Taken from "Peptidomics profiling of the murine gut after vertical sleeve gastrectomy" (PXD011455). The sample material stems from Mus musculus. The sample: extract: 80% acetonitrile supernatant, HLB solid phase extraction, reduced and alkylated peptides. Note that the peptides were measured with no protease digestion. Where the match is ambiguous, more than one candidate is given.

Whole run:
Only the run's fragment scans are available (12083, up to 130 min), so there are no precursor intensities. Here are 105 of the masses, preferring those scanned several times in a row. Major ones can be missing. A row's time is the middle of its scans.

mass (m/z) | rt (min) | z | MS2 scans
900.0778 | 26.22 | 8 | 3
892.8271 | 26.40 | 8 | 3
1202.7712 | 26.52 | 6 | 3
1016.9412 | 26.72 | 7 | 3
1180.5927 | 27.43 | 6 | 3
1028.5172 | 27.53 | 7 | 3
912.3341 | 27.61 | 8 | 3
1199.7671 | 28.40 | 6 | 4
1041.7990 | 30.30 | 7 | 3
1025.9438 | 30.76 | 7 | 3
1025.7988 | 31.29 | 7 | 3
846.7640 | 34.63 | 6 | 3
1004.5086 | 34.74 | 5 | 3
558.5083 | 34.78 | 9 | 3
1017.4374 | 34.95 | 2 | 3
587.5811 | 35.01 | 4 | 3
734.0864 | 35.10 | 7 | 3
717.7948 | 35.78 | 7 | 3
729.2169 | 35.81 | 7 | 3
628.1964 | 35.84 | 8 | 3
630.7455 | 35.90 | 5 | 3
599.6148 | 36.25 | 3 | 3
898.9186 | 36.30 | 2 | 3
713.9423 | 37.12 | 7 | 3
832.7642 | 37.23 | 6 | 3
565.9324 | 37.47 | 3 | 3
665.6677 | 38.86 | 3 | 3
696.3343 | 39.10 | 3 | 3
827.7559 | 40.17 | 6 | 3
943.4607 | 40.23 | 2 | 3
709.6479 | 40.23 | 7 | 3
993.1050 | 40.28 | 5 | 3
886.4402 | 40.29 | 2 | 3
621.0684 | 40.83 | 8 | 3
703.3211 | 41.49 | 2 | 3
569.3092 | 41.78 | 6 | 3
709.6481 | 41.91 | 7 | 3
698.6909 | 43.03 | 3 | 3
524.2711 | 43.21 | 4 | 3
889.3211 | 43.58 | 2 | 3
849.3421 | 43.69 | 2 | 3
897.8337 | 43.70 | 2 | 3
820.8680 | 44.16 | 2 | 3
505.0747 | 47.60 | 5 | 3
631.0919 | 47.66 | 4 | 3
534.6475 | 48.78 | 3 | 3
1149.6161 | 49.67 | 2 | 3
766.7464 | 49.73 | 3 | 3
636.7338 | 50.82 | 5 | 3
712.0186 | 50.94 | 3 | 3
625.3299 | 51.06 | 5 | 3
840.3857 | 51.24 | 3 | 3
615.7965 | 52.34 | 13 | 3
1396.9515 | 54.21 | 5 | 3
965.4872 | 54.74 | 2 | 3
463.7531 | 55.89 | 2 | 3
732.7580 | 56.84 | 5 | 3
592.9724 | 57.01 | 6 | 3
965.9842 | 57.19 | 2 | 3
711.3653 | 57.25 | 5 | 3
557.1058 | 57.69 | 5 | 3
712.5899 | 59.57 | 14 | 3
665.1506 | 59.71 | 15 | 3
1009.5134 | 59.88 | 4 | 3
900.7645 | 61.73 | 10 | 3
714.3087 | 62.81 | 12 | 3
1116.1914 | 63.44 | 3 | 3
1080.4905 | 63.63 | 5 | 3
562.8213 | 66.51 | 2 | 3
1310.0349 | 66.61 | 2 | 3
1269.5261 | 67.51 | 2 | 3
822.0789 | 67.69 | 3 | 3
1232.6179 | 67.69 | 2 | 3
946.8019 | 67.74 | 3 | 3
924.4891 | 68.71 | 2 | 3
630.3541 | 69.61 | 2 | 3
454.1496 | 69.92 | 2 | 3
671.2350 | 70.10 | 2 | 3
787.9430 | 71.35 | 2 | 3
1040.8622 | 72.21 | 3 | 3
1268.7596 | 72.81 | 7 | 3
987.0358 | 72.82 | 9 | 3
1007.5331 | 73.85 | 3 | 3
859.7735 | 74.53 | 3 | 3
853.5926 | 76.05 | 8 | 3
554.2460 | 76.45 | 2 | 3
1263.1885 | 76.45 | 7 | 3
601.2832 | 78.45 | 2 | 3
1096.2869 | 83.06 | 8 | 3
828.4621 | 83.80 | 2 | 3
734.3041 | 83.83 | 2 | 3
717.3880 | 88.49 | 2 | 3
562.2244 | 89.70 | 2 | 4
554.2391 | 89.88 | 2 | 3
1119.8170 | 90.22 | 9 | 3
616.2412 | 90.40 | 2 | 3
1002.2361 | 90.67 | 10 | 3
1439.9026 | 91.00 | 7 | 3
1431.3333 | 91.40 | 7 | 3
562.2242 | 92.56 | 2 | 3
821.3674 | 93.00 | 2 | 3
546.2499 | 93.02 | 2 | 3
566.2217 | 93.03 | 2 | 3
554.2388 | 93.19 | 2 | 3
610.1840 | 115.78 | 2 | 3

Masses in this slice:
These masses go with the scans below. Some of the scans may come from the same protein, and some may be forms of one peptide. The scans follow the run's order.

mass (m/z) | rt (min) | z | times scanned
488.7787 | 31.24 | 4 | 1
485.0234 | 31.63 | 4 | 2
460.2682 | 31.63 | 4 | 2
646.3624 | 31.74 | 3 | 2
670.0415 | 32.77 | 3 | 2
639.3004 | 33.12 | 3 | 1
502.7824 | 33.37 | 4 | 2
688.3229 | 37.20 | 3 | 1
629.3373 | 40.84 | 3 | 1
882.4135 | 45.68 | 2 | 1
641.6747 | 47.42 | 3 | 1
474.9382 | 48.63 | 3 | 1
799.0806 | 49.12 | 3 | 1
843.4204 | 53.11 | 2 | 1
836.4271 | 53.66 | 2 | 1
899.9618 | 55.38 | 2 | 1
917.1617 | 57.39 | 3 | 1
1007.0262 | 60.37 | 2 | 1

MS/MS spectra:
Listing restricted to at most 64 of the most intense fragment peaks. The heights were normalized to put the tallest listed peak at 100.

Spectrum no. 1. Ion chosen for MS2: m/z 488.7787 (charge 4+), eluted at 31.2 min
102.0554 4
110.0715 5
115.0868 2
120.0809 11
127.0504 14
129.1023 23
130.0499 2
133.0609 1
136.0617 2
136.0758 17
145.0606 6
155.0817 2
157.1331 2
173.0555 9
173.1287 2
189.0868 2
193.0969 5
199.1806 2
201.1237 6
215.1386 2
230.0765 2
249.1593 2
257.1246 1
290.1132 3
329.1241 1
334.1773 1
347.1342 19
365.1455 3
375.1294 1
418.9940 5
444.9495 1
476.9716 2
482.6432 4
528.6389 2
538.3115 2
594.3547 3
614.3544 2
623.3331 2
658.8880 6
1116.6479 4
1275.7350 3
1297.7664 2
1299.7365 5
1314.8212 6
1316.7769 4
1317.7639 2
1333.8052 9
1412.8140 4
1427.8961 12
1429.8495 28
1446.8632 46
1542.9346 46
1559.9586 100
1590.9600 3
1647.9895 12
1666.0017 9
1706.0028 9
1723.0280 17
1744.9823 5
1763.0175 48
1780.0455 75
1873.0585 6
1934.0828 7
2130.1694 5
Candidate: GDGYILSIHRIPRGRKN
Assignment confidence: 90%
Next best: none
Source protein: Lysosomal acid lipase/cholesteryl ester hydrolase (Lipa, Q9Z0M5)
Fragment annotation: 133.0609 y1, 1333.8052 y11, 1446.8632 y12, 1559.9586 y13, 1723.0280 y14, 1780.0455 y15, 173.0555 b2, 230.0765 b3, 1116.6479 y9-NH3, 1316.7769 y11-NH3, 658.8880 y11-NH3++, 1429.8495 y12-NH3, 1542.9346 y13-NH3, 1706.0028 y14-NH3, 1763.0175 y15-NH3, 375.1294 b4-H2O, 145.0606 a2, 173.1287 internal-LS-CO, 201.1237 internal-LS, 334.1773 internal-GYI, 110.0715 Imm-H, 136.0758 Imm-Y

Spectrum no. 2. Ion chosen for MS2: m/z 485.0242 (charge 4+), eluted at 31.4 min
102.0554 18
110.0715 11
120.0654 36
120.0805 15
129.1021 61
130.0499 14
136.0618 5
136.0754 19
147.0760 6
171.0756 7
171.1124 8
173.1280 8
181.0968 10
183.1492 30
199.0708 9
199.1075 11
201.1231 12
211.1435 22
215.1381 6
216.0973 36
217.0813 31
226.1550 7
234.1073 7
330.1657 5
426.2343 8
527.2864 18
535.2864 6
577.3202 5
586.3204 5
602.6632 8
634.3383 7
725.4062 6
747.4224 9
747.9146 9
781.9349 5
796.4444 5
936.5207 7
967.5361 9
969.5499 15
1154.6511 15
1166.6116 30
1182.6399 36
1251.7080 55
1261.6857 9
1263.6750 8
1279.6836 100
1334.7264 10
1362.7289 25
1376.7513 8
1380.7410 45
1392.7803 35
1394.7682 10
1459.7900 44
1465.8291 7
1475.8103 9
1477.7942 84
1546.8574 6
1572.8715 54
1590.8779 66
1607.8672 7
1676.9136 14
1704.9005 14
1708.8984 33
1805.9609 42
Candidate: PPKKNQDKTEIPTINTI
Assignment confidence: 99%
Next best: none
Source protein: Kappa-casein (CSN3, P02668, Bos taurus), a common contaminant
Fragment annotation: 226.1550 b4++, 936.5207 b8, 1166.6116 b10, 1279.6836 b11, 1376.7513 b12, 1477.7942 b13, 1590.8779 b14, 1704.9005 b15, 1805.9609 b16, 602.6632 b16+++, 215.1381 y2-H2O, 330.1657 y3-NH3, 1261.6857 b11-H2O, 1459.7900 b13-H2O, 1572.8715 b14-H2O, 1251.7080 a11, 426.2343 internal-PTIN, 102.0554 Imm-E

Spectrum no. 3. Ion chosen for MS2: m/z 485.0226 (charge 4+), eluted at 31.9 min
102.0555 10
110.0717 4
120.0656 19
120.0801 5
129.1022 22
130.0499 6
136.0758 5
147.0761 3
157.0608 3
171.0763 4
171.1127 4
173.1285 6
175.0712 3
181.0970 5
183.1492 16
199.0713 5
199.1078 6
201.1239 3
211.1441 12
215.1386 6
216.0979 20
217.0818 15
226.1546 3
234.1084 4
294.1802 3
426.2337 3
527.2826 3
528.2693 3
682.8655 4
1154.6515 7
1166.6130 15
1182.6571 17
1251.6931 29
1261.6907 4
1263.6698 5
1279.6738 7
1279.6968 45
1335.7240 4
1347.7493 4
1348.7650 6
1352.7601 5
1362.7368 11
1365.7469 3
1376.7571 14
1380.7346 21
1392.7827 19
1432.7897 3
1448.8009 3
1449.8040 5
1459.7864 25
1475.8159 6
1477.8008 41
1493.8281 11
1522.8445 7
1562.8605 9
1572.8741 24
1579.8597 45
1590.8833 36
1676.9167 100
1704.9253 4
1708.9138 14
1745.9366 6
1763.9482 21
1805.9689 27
Same precursor as scan 2. The peaks in common include that scan's b4++, b10, b11, b12, b13, b14, b15 and b16.
Candidate: PPKKNQDKTEIPTINTI
Assignment confidence: 99%
Next best: none
Source protein: Kappa-casein (CSN3, P02668, Bos taurus), a common contaminant
Fragment annotation: 226.1546 b4++, 1166.6130 b10, 1279.6968 b11, 1376.7571 b12, 1477.8008 b13, 1590.8833 b14, 1704.9253 b15, 1805.9689 b16, 215.1386 y2-H2O, 1261.6907 b11-H2O, 1459.7864 b13-H2O, 1572.8741 b14-H2O, 1348.7650 a12, 1449.8040 a13, 426.2337 internal-PTIN, 527.2826 internal-PTINT, 102.0555 Imm-E

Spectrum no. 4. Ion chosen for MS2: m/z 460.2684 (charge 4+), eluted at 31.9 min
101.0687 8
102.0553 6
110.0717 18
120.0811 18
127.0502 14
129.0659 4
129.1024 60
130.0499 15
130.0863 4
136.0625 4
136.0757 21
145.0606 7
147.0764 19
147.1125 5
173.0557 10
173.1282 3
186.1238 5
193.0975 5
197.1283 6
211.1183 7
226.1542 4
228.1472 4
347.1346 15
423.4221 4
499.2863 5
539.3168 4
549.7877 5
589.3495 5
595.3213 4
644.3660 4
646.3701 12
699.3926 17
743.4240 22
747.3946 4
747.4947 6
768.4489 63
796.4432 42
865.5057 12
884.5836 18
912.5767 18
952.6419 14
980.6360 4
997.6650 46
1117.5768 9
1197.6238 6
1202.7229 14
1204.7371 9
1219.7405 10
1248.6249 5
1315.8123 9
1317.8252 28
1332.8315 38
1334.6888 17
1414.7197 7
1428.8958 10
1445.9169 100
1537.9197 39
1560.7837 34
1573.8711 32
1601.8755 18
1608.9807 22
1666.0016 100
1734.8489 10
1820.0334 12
Relative to scan 1, the neutral mass is about 114.04 Da lighter. Recurring here: scan 1's b2. Moved by the same mass: scan 1's y11 to 1219.7405 (y10 here), y12 to 1332.8315 (y11 here), y13 to 1445.9169 (y12 here), y14 to 1608.9807 (y13 here), y15 to 1666.0016 (y14 here).
Candidate: GDGYILSIHRIPRGRK
Assignment confidence: 90%
Next best: none
Source protein: Lysosomal acid lipase/cholesteryl ester hydrolase (Lipa, Q9Z0M5)
Fragment annotation: 147.1125 y1, 1219.7405 y10, 1332.8315 y11, 1445.9169 y12, 1608.9807 y13, 1666.0016 y14, 173.0557 b2, 129.1024 y1-H2O, 130.0863 y1-NH3, 1202.7229 y10-NH3, 1315.8123 y11-NH3, 1428.8958 y12-NH3, 145.0606 a2, 110.0717 Imm-H, 136.0757 Imm-Y

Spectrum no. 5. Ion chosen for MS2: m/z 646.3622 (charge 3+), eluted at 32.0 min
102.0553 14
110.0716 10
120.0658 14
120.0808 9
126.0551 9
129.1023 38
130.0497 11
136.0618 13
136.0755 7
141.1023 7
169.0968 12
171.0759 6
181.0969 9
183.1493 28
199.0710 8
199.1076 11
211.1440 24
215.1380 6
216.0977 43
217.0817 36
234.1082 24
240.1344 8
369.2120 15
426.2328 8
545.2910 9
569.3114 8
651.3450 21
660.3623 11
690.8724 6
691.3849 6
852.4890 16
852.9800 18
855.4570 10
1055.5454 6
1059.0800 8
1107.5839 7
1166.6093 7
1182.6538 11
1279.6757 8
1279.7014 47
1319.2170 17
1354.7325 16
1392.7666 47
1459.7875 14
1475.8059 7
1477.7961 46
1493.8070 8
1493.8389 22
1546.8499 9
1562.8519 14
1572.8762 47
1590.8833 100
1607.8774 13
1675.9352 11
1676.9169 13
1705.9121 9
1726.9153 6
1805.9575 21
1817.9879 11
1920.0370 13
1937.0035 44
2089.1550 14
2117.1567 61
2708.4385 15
Same neutral mass as scan 2, in a different charge state. The peaks in common include that scan's b10, b11, b13, b14 and b16.
Candidate: PPKKNQDKTEIPTINTI
Assignment confidence: 90%
Next best: none
Source protein: Kappa-casein (CSN3, P02668, Bos taurus), a common contaminant
Fragment annotation: 1166.6093 b10, 1279.7014 b11, 1477.7961 b13, 1590.8833 b14, 852.9800 b15++, 1805.9575 b16, 215.1380 y2-H2O, 1354.7325 y12-H2O, 1459.7875 b13-H2O, 1572.8762 b14-H2O, 426.2328 internal-PTIN, 102.0553 Imm-E

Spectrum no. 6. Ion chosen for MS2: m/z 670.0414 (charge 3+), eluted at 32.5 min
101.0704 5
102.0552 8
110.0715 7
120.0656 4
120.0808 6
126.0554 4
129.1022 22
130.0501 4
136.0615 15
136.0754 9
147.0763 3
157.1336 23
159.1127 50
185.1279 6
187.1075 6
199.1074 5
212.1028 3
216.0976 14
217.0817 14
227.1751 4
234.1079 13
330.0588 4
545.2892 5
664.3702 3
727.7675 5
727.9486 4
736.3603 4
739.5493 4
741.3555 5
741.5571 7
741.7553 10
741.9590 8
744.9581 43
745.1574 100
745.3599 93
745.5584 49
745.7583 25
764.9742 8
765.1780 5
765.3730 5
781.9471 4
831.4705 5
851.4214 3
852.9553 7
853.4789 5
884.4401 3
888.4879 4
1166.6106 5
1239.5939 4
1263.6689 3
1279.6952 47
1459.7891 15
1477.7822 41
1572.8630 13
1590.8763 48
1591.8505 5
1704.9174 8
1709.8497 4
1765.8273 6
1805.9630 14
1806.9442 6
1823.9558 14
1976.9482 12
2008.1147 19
Compared with scan 2, this peptide measures about 71.03 Da heavier. The peaks in common include that scan's b10, b11, b13, b14, b15 and b16.
Candidate: PPKKNQDKTEIPTINTIA
Assignment confidence: 90%
Next best: none
Source protein: Kappa-casein (CSN3, P02668, Bos taurus), a common contaminant
Fragment annotation: 1166.6106 b10, 1279.6952 b11, 1477.7822 b13, 1590.8763 b14, 1704.9174 b15, 852.9553 b15++, 1805.9630 b16, 185.1279 y2-H2O, 1459.7891 b13-H2O, 1572.8630 b14-H2O, 101.0704 Imm-Q, 102.0552 Imm-E

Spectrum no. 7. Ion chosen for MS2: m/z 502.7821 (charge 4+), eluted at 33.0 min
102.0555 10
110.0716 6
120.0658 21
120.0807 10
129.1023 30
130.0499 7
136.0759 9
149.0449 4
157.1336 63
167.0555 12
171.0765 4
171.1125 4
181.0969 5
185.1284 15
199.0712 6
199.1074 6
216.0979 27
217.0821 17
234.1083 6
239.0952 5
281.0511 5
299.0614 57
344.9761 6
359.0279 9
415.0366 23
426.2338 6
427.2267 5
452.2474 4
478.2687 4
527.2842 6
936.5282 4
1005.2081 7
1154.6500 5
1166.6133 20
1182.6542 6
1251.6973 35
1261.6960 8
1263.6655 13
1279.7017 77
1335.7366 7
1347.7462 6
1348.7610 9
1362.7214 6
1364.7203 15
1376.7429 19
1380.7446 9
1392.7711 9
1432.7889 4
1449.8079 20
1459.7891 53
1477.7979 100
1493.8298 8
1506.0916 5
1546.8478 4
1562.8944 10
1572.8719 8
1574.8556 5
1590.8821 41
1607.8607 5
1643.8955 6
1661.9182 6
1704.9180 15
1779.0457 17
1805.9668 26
Same neutral mass as scan 6, at another charge and at about the same time. Recurring here: that scan's b10, b11, b13, b14, b15 and b16.
Candidate: PPKKNQDKTEIPTINTIA
Assignment confidence: 90%
Next best: none
Source protein: Kappa-casein (CSN3, P02668, Bos taurus), a common contaminant
Fragment annotation: 936.5282 b8, 1166.6133 b10, 1279.7017 b11, 1376.7429 b12, 1477.7979 b13, 1590.8821 b14, 1704.9180 b15, 1805.9668 b16, 185.1284 y2-H2O, 1182.6542 y11-H2O, 1261.6960 b11-H2O, 1459.7891 b13-H2O, 1572.8719 b14-H2O, 1251.6973 a11, 1348.7610 a12, 1449.8079 a13, 1562.8944 a14, 426.2338 internal-PTIN, 527.2842 internal-PTINT, 102.0555 Imm-E

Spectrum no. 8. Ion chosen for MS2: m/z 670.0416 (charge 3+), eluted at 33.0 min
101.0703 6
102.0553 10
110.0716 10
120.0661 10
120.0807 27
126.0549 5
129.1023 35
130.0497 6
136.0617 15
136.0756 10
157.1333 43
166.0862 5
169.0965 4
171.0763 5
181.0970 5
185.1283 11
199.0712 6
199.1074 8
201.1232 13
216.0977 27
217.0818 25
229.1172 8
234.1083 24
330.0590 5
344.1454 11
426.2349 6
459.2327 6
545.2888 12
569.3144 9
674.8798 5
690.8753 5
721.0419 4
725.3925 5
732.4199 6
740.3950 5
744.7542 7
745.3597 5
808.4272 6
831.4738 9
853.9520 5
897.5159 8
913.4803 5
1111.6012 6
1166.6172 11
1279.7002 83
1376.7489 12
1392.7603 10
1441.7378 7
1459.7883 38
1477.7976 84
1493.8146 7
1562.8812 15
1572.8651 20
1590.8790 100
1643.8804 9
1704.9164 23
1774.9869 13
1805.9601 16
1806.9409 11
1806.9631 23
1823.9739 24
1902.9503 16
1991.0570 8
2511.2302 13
Candidate: AIPPKKNQDKTEIPTINT
Assignment confidence: 90%
Next best: none
Fragment annotation: 120.0661 y1, 234.1083 y2, 545.2888 y5, 1823.9739 y16, 185.1283 b2, 732.4199 b13++, 831.4738 b15++, 1774.9869 b16, 102.0553 y1-H2O, 216.0977 y2-H2O, 217.0818 y2-NH3, 1805.9601 y16-H2O, 1806.9631 y16-NH3, 1643.8804 b15-H2O, 157.1333 a2, 426.2349 internal-PTIN, 101.0703 Imm-Q

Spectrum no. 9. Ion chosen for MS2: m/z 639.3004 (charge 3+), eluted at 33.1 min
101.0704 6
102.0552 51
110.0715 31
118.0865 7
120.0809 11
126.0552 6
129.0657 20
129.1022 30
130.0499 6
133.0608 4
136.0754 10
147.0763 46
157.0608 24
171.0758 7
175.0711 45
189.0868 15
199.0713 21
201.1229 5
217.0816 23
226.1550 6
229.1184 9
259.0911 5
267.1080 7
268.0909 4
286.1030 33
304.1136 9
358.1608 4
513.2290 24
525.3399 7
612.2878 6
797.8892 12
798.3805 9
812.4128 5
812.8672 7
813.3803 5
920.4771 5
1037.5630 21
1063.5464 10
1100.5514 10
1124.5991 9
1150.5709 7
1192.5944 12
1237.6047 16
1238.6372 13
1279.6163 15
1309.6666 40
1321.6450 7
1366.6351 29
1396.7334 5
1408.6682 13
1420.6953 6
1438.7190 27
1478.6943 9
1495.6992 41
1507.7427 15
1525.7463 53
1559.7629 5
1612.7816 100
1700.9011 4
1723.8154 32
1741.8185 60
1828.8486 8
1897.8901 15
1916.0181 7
Candidate: SSESSEANSPKSIVHEEV
Assignment confidence: 99%
Next best: none
Source protein: Seminal vesicle secretory protein 6 (Svs6, Q64356)
Fragment annotation: 118.0865 y1, 513.2290 y4, 812.4128 y7, 1037.5630 y9, 1124.5991 y10, 1238.6372 y11, 1309.6666 y12, 1438.7190 y13, 1525.7463 y14, 1612.7816 y15, 1741.8185 y16, 1828.8486 y17, 175.0711 b2, 304.1136 b3, 229.1184 y2-H2O, 358.1608 y3-H2O, 1420.6953 y13-H2O, 1507.7427 y14-H2O, 797.8892 y15-H2O++, 798.3805 y15-NH3++, 1723.8154 y16-H2O, 157.0608 b2-H2O, 286.1030 b3-H2O, 147.0763 a2, 189.0868 internal-SE-CO, 199.0713 internal-SE-H2O, 201.1229 internal-SI, 217.0816 internal-SE, 226.1550 internal-PK, 259.0911 internal-EE, 267.1080 internal-HE, 525.3399 internal-PKSIV, 102.0552 Imm-E, 110.0715 Imm-H

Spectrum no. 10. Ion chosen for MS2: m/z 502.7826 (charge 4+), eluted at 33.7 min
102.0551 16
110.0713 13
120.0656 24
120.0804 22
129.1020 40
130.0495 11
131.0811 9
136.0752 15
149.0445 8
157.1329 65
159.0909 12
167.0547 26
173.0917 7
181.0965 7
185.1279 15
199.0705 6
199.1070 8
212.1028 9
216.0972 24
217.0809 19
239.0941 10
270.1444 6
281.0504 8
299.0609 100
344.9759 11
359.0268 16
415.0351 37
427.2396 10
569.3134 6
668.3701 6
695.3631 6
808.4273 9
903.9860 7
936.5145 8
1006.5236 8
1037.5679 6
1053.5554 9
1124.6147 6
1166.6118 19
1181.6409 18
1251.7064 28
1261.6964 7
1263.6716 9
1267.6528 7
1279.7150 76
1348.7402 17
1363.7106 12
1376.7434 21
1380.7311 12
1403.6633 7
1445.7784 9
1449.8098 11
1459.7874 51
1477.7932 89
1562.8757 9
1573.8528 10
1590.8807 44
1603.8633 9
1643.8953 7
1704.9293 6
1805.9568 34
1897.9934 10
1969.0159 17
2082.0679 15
The same neutral mass as scan 6, in a different charge state. Recurring here: that scan's b10, b11, b13, b14, b15 and b16.
Candidate: PPKKNQDKTEIPTINTIA
Assignment confidence: 99%
Next best: none
Source protein: Kappa-casein (CSN3, P02668, Bos taurus), a common contaminant
Fragment annotation: 808.4273 b7, 270.1444 b7+++, 936.5145 b8, 1037.5679 b9, 1166.6118 b10, 1279.7150 b11, 427.2396 b11+++, 1376.7434 b12, 1477.7932 b13, 1590.8807 b14, 1704.9293 b15, 1805.9568 b16, 185.1279 y2-H2O, 1261.6964 b11-H2O, 1459.7874 b13-H2O, 1573.8528 b14-NH3, 1251.7064 a11, 1562.8757 a14, 102.0551 Imm-E

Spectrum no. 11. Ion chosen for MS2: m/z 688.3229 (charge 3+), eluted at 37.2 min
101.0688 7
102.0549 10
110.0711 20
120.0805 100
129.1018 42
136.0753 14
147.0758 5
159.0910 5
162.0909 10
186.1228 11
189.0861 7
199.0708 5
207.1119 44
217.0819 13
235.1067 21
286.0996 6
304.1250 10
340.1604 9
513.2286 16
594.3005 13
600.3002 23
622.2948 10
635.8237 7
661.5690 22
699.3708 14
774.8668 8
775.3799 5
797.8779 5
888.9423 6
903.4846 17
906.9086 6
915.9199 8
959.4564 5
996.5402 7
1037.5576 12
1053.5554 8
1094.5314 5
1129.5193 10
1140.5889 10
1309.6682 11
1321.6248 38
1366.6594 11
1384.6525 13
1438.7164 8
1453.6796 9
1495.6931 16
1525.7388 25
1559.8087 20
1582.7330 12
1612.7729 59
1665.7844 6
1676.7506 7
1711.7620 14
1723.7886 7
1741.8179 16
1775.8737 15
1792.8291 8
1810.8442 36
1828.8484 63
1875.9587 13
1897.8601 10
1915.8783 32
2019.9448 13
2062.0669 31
Compared with scan 9, this peptide measures about 147.07 Da heavier. Recurring here: that scan's y4, y9, y12, y13, y14, y15, y16 and y17.
Candidate: FSSESSEANSPKSIVHEEV
Assignment confidence: 99%
Next best: none
Source protein: Seminal vesicle secretory protein 6 (Svs6, Q64356)
Fragment annotation: 513.2286 y4, 1037.5576 y9, 1309.6682 y12, 1438.7164 y13, 1525.7388 y14, 1612.7729 y15, 1741.8179 y16, 1828.8484 y17, 1915.8783 y18, 235.1067 b2, 797.8779 y15-H2O++, 1810.8442 y17-H2O, 1897.8601 y18-H2O, 304.1250 b3-H2O, 207.1119 a2, 189.0861 internal-SE-CO, 199.0708 internal-SE-H2O, 217.0819 internal-SE, 102.0549 Imm-E, 110.0711 Imm-H, 120.0805 Imm-F

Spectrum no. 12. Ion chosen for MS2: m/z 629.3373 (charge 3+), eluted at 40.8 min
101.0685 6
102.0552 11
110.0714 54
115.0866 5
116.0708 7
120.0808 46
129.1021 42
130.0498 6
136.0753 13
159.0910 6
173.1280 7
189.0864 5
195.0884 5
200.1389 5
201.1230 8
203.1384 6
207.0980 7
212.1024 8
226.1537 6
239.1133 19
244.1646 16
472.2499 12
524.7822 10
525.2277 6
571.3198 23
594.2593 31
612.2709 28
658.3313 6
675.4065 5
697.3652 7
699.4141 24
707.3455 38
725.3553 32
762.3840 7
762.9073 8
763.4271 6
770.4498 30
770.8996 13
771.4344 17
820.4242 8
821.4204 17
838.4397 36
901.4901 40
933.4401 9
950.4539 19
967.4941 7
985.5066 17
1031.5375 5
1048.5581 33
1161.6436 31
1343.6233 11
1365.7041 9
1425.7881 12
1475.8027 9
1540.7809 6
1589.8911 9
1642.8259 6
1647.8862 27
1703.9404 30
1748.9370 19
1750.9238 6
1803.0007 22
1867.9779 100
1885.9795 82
Candidate: HTSAQSILFMAKVNNPK
Assignment confidence: 99%
Next best: none
Source protein: Serine protease inhibitor A3K (Serpina3k, P07759)
Fragment annotation: 244.1646 y2, 472.2499 y4, 571.3198 y5, 699.4141 y6, 770.4498 y7, 901.4901 y8, 1048.5581 y9, 524.7822 y9++, 1161.6436 y10, 1647.8862 y15, 1748.9370 y16, 239.1133 b2, 612.2709 b6, 725.3553 b7, 838.4397 b8, 985.5066 b9, 1642.8259 b15, 129.1021 y1-H2O, 226.1537 y2-H2O, 1031.5375 y9-NH3, 594.2593 b6-H2O, 707.3455 b7-H2O, 820.4242 b8-H2O, 821.4204 b8-NH3, 967.4941 b9-H2O, 697.3652 a7, 1885.9795 p, 173.1280 internal-SI-CO, 189.0864 internal-TS, 200.1389 internal-AK, 201.1230 internal-SI, 212.1024 internal-NP, 110.0714 Imm-H, 120.0808 Imm-F

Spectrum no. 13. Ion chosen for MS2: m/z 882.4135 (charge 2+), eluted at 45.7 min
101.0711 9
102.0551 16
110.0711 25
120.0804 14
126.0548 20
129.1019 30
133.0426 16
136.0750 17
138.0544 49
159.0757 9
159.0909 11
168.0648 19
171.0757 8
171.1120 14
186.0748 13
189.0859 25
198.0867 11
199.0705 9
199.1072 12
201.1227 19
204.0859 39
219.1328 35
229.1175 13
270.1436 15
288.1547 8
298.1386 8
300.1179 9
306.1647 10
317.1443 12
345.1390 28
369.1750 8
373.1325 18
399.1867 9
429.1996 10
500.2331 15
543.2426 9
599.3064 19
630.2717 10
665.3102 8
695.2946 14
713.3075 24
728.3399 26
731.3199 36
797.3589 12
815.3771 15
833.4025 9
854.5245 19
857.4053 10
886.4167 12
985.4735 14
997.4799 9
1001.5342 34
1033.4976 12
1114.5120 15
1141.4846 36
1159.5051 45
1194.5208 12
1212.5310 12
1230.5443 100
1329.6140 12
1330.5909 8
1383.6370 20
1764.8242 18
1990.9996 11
Candidate: ASGEPTSTPTTEAVESTV
Assignment confidence: 99%
Next best: none
Source protein: Kappa-casein (CSN3, P02668, Bos taurus), a common contaminant
Fragment annotation: 219.1328 y2, 306.1647 y3, 1033.4976 y10, 159.0757 b2, 345.1390 b4, 543.2426 b6, 630.2717 b7, 731.3199 b8, 1159.5051 b12, 1230.5443 b13, 1329.6140 b14, 201.1227 y2-H2O, 288.1547 y3-H2O, 198.0867 b3-H2O, 713.3075 b8-H2O, 1212.5310 b13-H2O, 317.1443 a4, 429.1996 internal-PTTE, 500.2331 internal-PTTEA, 102.0551 Imm-E

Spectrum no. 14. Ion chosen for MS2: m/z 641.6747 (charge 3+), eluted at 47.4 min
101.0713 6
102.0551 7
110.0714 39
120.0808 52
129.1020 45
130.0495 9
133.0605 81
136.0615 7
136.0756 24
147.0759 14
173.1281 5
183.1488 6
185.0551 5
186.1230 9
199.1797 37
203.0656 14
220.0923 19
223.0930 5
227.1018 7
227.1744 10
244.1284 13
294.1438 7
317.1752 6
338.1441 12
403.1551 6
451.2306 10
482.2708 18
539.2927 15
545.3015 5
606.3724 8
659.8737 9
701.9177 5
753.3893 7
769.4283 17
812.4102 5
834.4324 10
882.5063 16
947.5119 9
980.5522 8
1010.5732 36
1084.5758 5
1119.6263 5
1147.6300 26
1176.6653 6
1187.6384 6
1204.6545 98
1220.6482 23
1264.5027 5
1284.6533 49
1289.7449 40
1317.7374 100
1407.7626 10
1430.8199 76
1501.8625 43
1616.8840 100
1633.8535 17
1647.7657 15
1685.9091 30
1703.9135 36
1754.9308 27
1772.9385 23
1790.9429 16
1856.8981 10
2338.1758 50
Candidate: GPRPVVYLQHGLLADSSN
Assignment confidence: 99%
Next best: none
Source protein: Lysosomal acid lipase/cholesteryl ester hydrolase (Lipa, Q9Z0M5)
Fragment annotation: 133.0605 y1, 220.0923 y2, 606.3724 b6, 769.4283 b7, 882.5063 b8, 1010.5732 b9, 1147.6300 b10, 1204.6545 b11, 1317.7374 b12, 1430.8199 b13, 1501.8625 b14, 1616.8840 b15, 1703.9135 b16, 1790.9429 b17, 203.0656 y2-NH3, 1187.6384 b11-NH3, 1685.9091 b16-H2O, 1772.9385 b17-H2O, 1176.6653 a11, 1289.7449 a12, 199.1797 internal-LL-CO, 227.1744 internal-LL, 101.0713 Imm-Q, 110.0714 Imm-H, 136.0756 Imm-Y

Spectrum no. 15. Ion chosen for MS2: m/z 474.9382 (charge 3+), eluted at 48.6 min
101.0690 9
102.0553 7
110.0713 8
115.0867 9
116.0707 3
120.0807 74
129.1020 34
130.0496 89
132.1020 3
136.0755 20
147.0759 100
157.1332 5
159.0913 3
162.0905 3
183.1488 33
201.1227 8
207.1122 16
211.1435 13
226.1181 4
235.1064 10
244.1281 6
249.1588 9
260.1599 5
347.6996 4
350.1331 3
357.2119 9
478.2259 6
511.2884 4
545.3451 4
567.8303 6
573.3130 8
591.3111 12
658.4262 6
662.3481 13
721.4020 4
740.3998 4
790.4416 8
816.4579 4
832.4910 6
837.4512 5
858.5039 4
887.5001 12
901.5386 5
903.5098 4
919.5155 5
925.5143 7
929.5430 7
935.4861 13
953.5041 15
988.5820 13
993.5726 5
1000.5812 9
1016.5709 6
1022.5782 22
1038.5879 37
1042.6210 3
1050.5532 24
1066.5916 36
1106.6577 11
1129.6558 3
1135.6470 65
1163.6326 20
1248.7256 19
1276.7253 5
Candidate: FSDKIAKYIPIQ
Assignment confidence: 99%
Next best: none
Source protein: Kappa-casein (CSN3, P02668, Bos taurus), a common contaminant
Fragment annotation: 147.0759 y1, 260.1599 y2, 357.2119 y3, 832.4910 y7, 235.1064 b2, 350.1331 b3, 478.2259 b4, 591.3111 b5, 662.3481 b6, 790.4416 b7, 953.5041 b8, 1066.5916 b9, 1163.6326 b10, 1276.7253 b11, 130.0496 y1-NH3, 935.4861 b8-H2O, 207.1122 a2, 925.5143 a8, 1038.5879 a9, 1135.6470 a10, 1248.7256 a11, 183.1488 internal-IP-CO, 211.1435 internal-IP, 244.1281 internal-DK, 101.0690 Imm-Q, 120.0807 Imm-F, 136.0755 Imm-Y

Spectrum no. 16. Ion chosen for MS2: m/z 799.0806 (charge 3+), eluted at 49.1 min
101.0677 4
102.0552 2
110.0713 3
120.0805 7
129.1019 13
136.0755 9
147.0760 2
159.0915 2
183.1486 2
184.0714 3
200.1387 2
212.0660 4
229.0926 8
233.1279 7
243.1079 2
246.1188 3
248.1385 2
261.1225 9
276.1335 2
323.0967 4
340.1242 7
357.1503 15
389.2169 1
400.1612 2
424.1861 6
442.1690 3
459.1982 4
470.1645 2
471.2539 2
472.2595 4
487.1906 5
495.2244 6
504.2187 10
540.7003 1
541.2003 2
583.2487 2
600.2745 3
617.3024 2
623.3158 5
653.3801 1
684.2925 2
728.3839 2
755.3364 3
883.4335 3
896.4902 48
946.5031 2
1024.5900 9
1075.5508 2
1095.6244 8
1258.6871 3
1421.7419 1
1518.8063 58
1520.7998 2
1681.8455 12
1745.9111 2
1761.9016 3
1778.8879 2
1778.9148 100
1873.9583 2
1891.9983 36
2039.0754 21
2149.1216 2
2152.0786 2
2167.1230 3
Candidate: NNQFLPYPYYAKPAAVRSPAQ
Assignment confidence: 99%
Next best: none
Source protein: Kappa-casein (CSN3, P02668, Bos taurus), a common contaminant
Fragment annotation: 147.0760 y1, 896.4902 y9, 1024.5900 y10, 1095.6244 y11, 1258.6871 y12, 1421.7419 y13, 1518.8063 y14, 1778.9148 y16, 1891.9983 y17, 946.5031 y17++, 2039.0754 y18, 2167.1230 y19, 229.0926 b2, 357.1503 b3, 504.2187 b4, 617.3024 b5, 1761.9016 y16-NH3, 2149.1216 y19-H2O, 1075.5508 y19-NH3++, 212.0660 b2-NH3, 340.1242 b3-NH3, 487.1906 b4-NH3, 600.2745 b5-NH3, 200.1387 internal-AK, 233.1279 internal-PY-CO, 243.1079 internal-NQ, 248.1385 internal-QF-CO, 261.1225 internal-PY, 276.1335 internal-QF, 389.2169 internal-QFL, 424.1861 internal-YPY, 495.2244 internal-PYYA, 623.3158 internal-PYYAK, 755.3364 internal-PYPYYA, 120.0805 Imm-F, 136.0755 Imm-Y

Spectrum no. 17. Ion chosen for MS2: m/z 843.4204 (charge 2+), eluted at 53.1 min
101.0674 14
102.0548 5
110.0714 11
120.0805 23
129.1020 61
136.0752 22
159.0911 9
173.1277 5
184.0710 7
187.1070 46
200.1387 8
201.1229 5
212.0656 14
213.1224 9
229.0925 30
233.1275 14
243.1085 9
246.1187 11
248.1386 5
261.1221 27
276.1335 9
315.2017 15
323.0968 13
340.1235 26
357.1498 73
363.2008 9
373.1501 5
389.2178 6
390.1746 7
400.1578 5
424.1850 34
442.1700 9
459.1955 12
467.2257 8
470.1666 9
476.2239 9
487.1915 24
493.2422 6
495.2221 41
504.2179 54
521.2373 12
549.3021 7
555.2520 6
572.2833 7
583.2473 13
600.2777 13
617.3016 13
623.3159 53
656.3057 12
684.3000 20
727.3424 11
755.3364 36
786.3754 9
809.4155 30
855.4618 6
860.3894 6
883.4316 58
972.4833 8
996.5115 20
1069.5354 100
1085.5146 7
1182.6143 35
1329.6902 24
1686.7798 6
Compared with scan 16, this peptide measures about 709.39 Da lighter. The peaks in common include that scan's b2, b3, b4 and b5. Shifted by that mass: scan 16's y10 to 315.2017 (y3 here), y12 to 549.3021 (y5 here), y14 to 809.4155 (y7 here), y16 to 1069.5354 (y9 here), y17 to 1182.6143 (y10 here).
Candidate: NNQFLPYPYYAKPA
Assignment confidence: 99%
Next best: none
Source protein: Kappa-casein (CSN3, P02668, Bos taurus), a common contaminant
Fragment annotation: 187.1070 y2, 315.2017 y3, 549.3021 y5, 809.4155 y7, 972.4833 y8, 1069.5354 y9, 1182.6143 y10, 1329.6902 y11, 229.0925 b2, 357.1498 b3, 504.2179 b4, 617.3016 b5, 212.0656 b2-NH3, 340.1235 b3-NH3, 487.1915 b4-NH3, 600.2777 b5-NH3, 860.3894 b7-NH3, 476.2239 a4, 200.1387 internal-AK, 233.1275 internal-PY-CO, 243.1085 internal-NQ, 248.1386 internal-QF-CO, 261.1221 internal-PY, 276.1335 internal-QF, 363.2008 internal-YAK, 389.2178 internal-QFL, 390.1746 internal-NQF, 424.1850 internal-YPY, 495.2221 internal-PYYA, 521.2373 internal-PYPY, 623.3159 internal-PYYAK, 684.3000 internal-PYPYY, 755.3364 internal-PYPYYA, 120.0805 Imm-F, 136.0752 Imm-Y

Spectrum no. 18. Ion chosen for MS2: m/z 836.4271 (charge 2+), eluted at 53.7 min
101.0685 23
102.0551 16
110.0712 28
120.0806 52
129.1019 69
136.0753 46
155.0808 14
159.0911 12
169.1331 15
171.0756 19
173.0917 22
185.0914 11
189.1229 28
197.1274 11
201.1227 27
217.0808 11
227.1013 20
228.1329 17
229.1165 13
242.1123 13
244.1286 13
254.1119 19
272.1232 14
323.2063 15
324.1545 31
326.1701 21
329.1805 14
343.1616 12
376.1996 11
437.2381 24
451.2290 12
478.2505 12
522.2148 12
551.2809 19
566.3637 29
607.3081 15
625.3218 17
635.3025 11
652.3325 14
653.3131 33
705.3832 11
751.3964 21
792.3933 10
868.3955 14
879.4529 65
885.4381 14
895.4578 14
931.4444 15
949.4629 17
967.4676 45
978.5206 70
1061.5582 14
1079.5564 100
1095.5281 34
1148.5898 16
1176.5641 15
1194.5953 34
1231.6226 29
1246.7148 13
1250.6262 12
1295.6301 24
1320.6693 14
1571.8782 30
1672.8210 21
Candidate: ESPPEINTVQVTSTAV
Assignment confidence: 99%
Next best: none
Source protein: Kappa-casein (CSN3, P02668, Bos taurus), a common contaminant
Fragment annotation: 189.1229 y2, 478.2505 y5, 705.3832 y7, 217.0808 b2, 653.3131 b6, 868.3955 b8, 967.4676 b9, 1095.5281 b10, 1194.5953 b11, 1295.6301 b12, 522.2148 b5-H2O, 635.3025 b6-H2O, 949.4629 b9-H2O, 102.0551 a1, 324.1545 internal-PPE, 329.1805 internal-INT, 437.2381 internal-PPEI, 551.2809 internal-PPEIN, 652.3325 internal-PPEINT

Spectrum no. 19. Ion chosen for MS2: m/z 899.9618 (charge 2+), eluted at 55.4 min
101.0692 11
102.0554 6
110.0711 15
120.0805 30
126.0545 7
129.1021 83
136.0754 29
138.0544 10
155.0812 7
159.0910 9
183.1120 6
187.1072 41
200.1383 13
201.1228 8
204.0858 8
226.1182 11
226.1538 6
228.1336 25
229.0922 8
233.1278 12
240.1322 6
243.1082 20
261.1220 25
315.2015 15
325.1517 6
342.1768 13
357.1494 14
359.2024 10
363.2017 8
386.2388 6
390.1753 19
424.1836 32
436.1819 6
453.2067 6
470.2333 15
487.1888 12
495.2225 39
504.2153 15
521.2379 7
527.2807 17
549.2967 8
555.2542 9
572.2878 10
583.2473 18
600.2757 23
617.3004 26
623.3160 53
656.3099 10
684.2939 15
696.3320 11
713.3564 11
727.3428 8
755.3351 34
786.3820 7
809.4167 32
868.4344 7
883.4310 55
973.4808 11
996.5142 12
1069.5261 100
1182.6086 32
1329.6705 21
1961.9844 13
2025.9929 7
Against scan 17, this peptide measures about 113.08 Da heavier. Shared peaks include that scan's y2, y3, y5, y7, y9, y10 and y11. Moved by the same mass: scan 17's b2 to 342.1768 (b3 here), b3 to 470.2333 (b4 here), b4 to 617.3004 (b5 here).
Candidate: INNQFLPYPYYAKPA
Assignment confidence: 99%
Next best: none
Source protein: Kappa-casein (CSN3, P02668, Bos taurus), a common contaminant
Fragment annotation: 187.1072 y2, 315.2015 y3, 386.2388 y4, 549.2967 y5, 809.4167 y7, 1069.5261 y9, 1182.6086 y10, 1329.6705 y11, 228.1336 b2, 342.1768 b3, 470.2333 b4, 617.3004 b5, 325.1517 b3-NH3, 453.2067 b4-NH3, 600.2757 b5-NH3, 713.3564 b6-NH3, 973.4808 b8-NH3, 200.1383 a2, 357.1494 internal-NNQ, 363.2017 internal-YAK, 390.1753 internal-NQF, 424.1836 internal-YPY, 495.2225 internal-PYYA, 504.2153 internal-NNQF, 521.2379 internal-PYPY, 623.3160 internal-PYYAK, 755.3351 internal-PYPYYA, 101.0692 Imm-Q, 120.0805 Imm-F, 136.0754 Imm-Y

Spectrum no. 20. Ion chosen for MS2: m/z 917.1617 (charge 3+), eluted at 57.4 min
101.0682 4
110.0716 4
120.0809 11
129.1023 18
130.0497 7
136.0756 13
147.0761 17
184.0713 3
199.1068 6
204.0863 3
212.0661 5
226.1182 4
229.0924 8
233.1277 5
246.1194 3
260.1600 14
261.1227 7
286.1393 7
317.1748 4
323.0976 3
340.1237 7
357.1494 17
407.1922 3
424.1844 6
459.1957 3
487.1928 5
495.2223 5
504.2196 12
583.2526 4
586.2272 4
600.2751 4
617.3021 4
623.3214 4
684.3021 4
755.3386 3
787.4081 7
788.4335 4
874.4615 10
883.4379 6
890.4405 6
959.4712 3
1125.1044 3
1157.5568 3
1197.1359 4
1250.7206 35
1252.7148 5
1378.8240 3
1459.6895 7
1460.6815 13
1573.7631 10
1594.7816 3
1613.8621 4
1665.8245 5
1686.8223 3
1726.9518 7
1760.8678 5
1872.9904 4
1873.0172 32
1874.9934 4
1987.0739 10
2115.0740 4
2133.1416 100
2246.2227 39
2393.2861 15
Against scan 16, this peptide measures about 354.24 Da heavier. Shared peaks include scan 16's b2, b3, b4, b5 and y1. Shifted by that mass: that scan's y9 to 1250.7206 (y12 here), y10 to 1378.8240 (y13 here), y14 to 1873.0172 (y17 here), y16 to 2133.1416 (y19 here), y17 to 2246.2227 (y20 here).
Candidate: NNQFLPYPYYAKPAAVRSPAQILQ
Assignment confidence: 90%
Next best: none
Source protein: Kappa-casein (CSN3, P02668, Bos taurus), a common contaminant
Fragment annotation: 147.0761 y1, 260.1600 y2, 1250.7206 y12, 1378.8240 y13, 1873.0172 y17, 2133.1416 y19, 2246.2227 y20, 2393.2861 y21, 1197.1359 y21++, 229.0924 b2, 357.1494 b3, 504.2196 b4, 617.3021 b5, 130.0497 y1-NH3, 212.0661 b2-NH3, 340.1237 b3-NH3, 487.1928 b4-NH3, 600.2751 b5-NH3, 233.1277 internal-PY-CO, 261.1227 internal-PY, 424.1844 internal-YPY, 495.2223 internal-PYYA, 623.3214 internal-PYYAK, 684.3021 internal-PYPYY, 755.3386 internal-PYPYYA, 120.0809 Imm-F, 136.0756 Imm-Y

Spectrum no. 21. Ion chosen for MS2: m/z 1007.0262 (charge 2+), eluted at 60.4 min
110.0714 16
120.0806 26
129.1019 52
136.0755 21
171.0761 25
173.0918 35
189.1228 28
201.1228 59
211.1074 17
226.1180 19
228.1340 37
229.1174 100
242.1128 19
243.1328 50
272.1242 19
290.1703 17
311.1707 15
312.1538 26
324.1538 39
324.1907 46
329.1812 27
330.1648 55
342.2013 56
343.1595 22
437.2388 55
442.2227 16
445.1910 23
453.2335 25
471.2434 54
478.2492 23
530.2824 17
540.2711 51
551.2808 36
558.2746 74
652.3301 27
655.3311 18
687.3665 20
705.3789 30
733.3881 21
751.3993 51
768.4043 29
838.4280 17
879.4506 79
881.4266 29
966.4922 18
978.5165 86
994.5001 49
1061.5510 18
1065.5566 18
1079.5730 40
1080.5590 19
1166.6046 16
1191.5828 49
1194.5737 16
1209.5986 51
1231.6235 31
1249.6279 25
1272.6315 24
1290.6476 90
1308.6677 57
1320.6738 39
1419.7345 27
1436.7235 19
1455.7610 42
Against scan 18, this peptide measures about 341.20 Da heavier. Recurring here: scan 18's y2, y5 and y7. Moved by the same mass: that scan's b2 to 558.2746 (b5 here), b6 to 994.5001 (b9 here), b8 to 1209.5986 (b11 here), b9 to 1308.6677 (b12 here), b10 to 1436.7235 (b13 here).
Candidate: EVIESPPEINTVQVTSTAV
Assignment confidence: 99%
Next best: none
Source protein: Kappa-casein (CSN3, P02668, Bos taurus), a common contaminant
Fragment annotation: 189.1228 y2, 290.1703 y3, 478.2492 y5, 705.3789 y7, 1455.7610 y14, 229.1174 b2, 342.2013 b3, 471.2434 b4, 558.2746 b5, 655.3311 b6, 881.4266 b8, 994.5001 b9, 1209.5986 b11, 1308.6677 b12, 1436.7235 b13, 687.3665 y7-H2O, 211.1074 b2-H2O, 324.1907 b3-H2O, 453.2335 b4-H2O, 540.2711 b5-H2O, 1191.5828 b11-H2O, 1290.6476 b12-H2O, 201.1228 a2, 530.2824 a5, 173.0918 internal-TA, 228.1340 internal-IN, 243.1328 internal-IE, 311.1707 internal-INT-H2O, 312.1538 internal-IES-H2O, 324.1538 internal-PPE, 329.1812 internal-INT, 330.1648 internal-IES, 437.2388 internal-PPEI, 551.2808 internal-PPEIN, 652.3301 internal-PPEINT

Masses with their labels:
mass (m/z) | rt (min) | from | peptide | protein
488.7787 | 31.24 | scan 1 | GDGYILSIHRIPRGRKN | Lipa
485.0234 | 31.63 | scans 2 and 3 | PPKKNQDKTEIPTINTI | CSN3 of Bos taurus, a contaminant
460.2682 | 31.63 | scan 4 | GDGYILSIHRIPRGRK | Lipa
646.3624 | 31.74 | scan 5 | PPKKNQDKTEIPTINTI | CSN3 of Bos taurus, a contaminant
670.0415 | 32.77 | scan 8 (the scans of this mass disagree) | AIPPKKNQDKTEIPTINT | -
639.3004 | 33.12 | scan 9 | SSESSEANSPKSIVHEEV | Svs6
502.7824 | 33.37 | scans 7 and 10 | PPKKNQDKTEIPTINTIA | CSN3 of Bos taurus, a contaminant
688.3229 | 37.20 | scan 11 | FSSESSEANSPKSIVHEEV | Svs6
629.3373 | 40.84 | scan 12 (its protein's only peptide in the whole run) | HTSAQSILFMAKVNNPK | Serpina3k (rests on one peptide)
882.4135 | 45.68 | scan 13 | ASGEPTSTPTTEAVESTV | CSN3 of Bos taurus, a contaminant
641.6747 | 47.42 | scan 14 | GPRPVVYLQHGLLADSSN | Lipa
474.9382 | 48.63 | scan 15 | FSDKIAKYIPIQ | CSN3 of Bos taurus, a contaminant
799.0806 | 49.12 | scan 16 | NNQFLPYPYYAKPAAVRSPAQ | CSN3 of Bos taurus, a contaminant
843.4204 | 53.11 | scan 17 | NNQFLPYPYYAKPA | CSN3 of Bos taurus, a contaminant
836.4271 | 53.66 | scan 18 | ESPPEINTVQVTSTAV | CSN3 of Bos taurus, a contaminant
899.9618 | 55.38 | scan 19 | INNQFLPYPYYAKPA | CSN3 of Bos taurus, a contaminant
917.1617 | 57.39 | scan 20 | NNQFLPYPYYAKPAAVRSPAQILQ | CSN3 of Bos taurus, a contaminant
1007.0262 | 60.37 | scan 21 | EVIESPPEINTVQVTSTAV | CSN3 of Bos taurus, a contaminant

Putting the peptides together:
- Scans 1, 4 and 14: 3 peptides of Lysosomal acid lipase/cholesteryl ester hydrolase (Lipa, Q9Z0M5). These scans cover residues 54-70 and 75-92 of its 397 residues.
- Scans 2, 3, 5, 6, 7, 10, 13, 15, 16, 17, 18, 19, 20 and 21: 10 peptides of Kappa-casein (CSN3, P02668, Bos taurus), a common contaminant. These scans cover residues 39-50, 72-96, 130-164 and 172-190 of its 190 residues.
- Scans 9 and 11: 2 peptides of Seminal vesicle secretory protein 6 (Svs6, Q64356). These scans cover residues 35-53 of its 99 residues.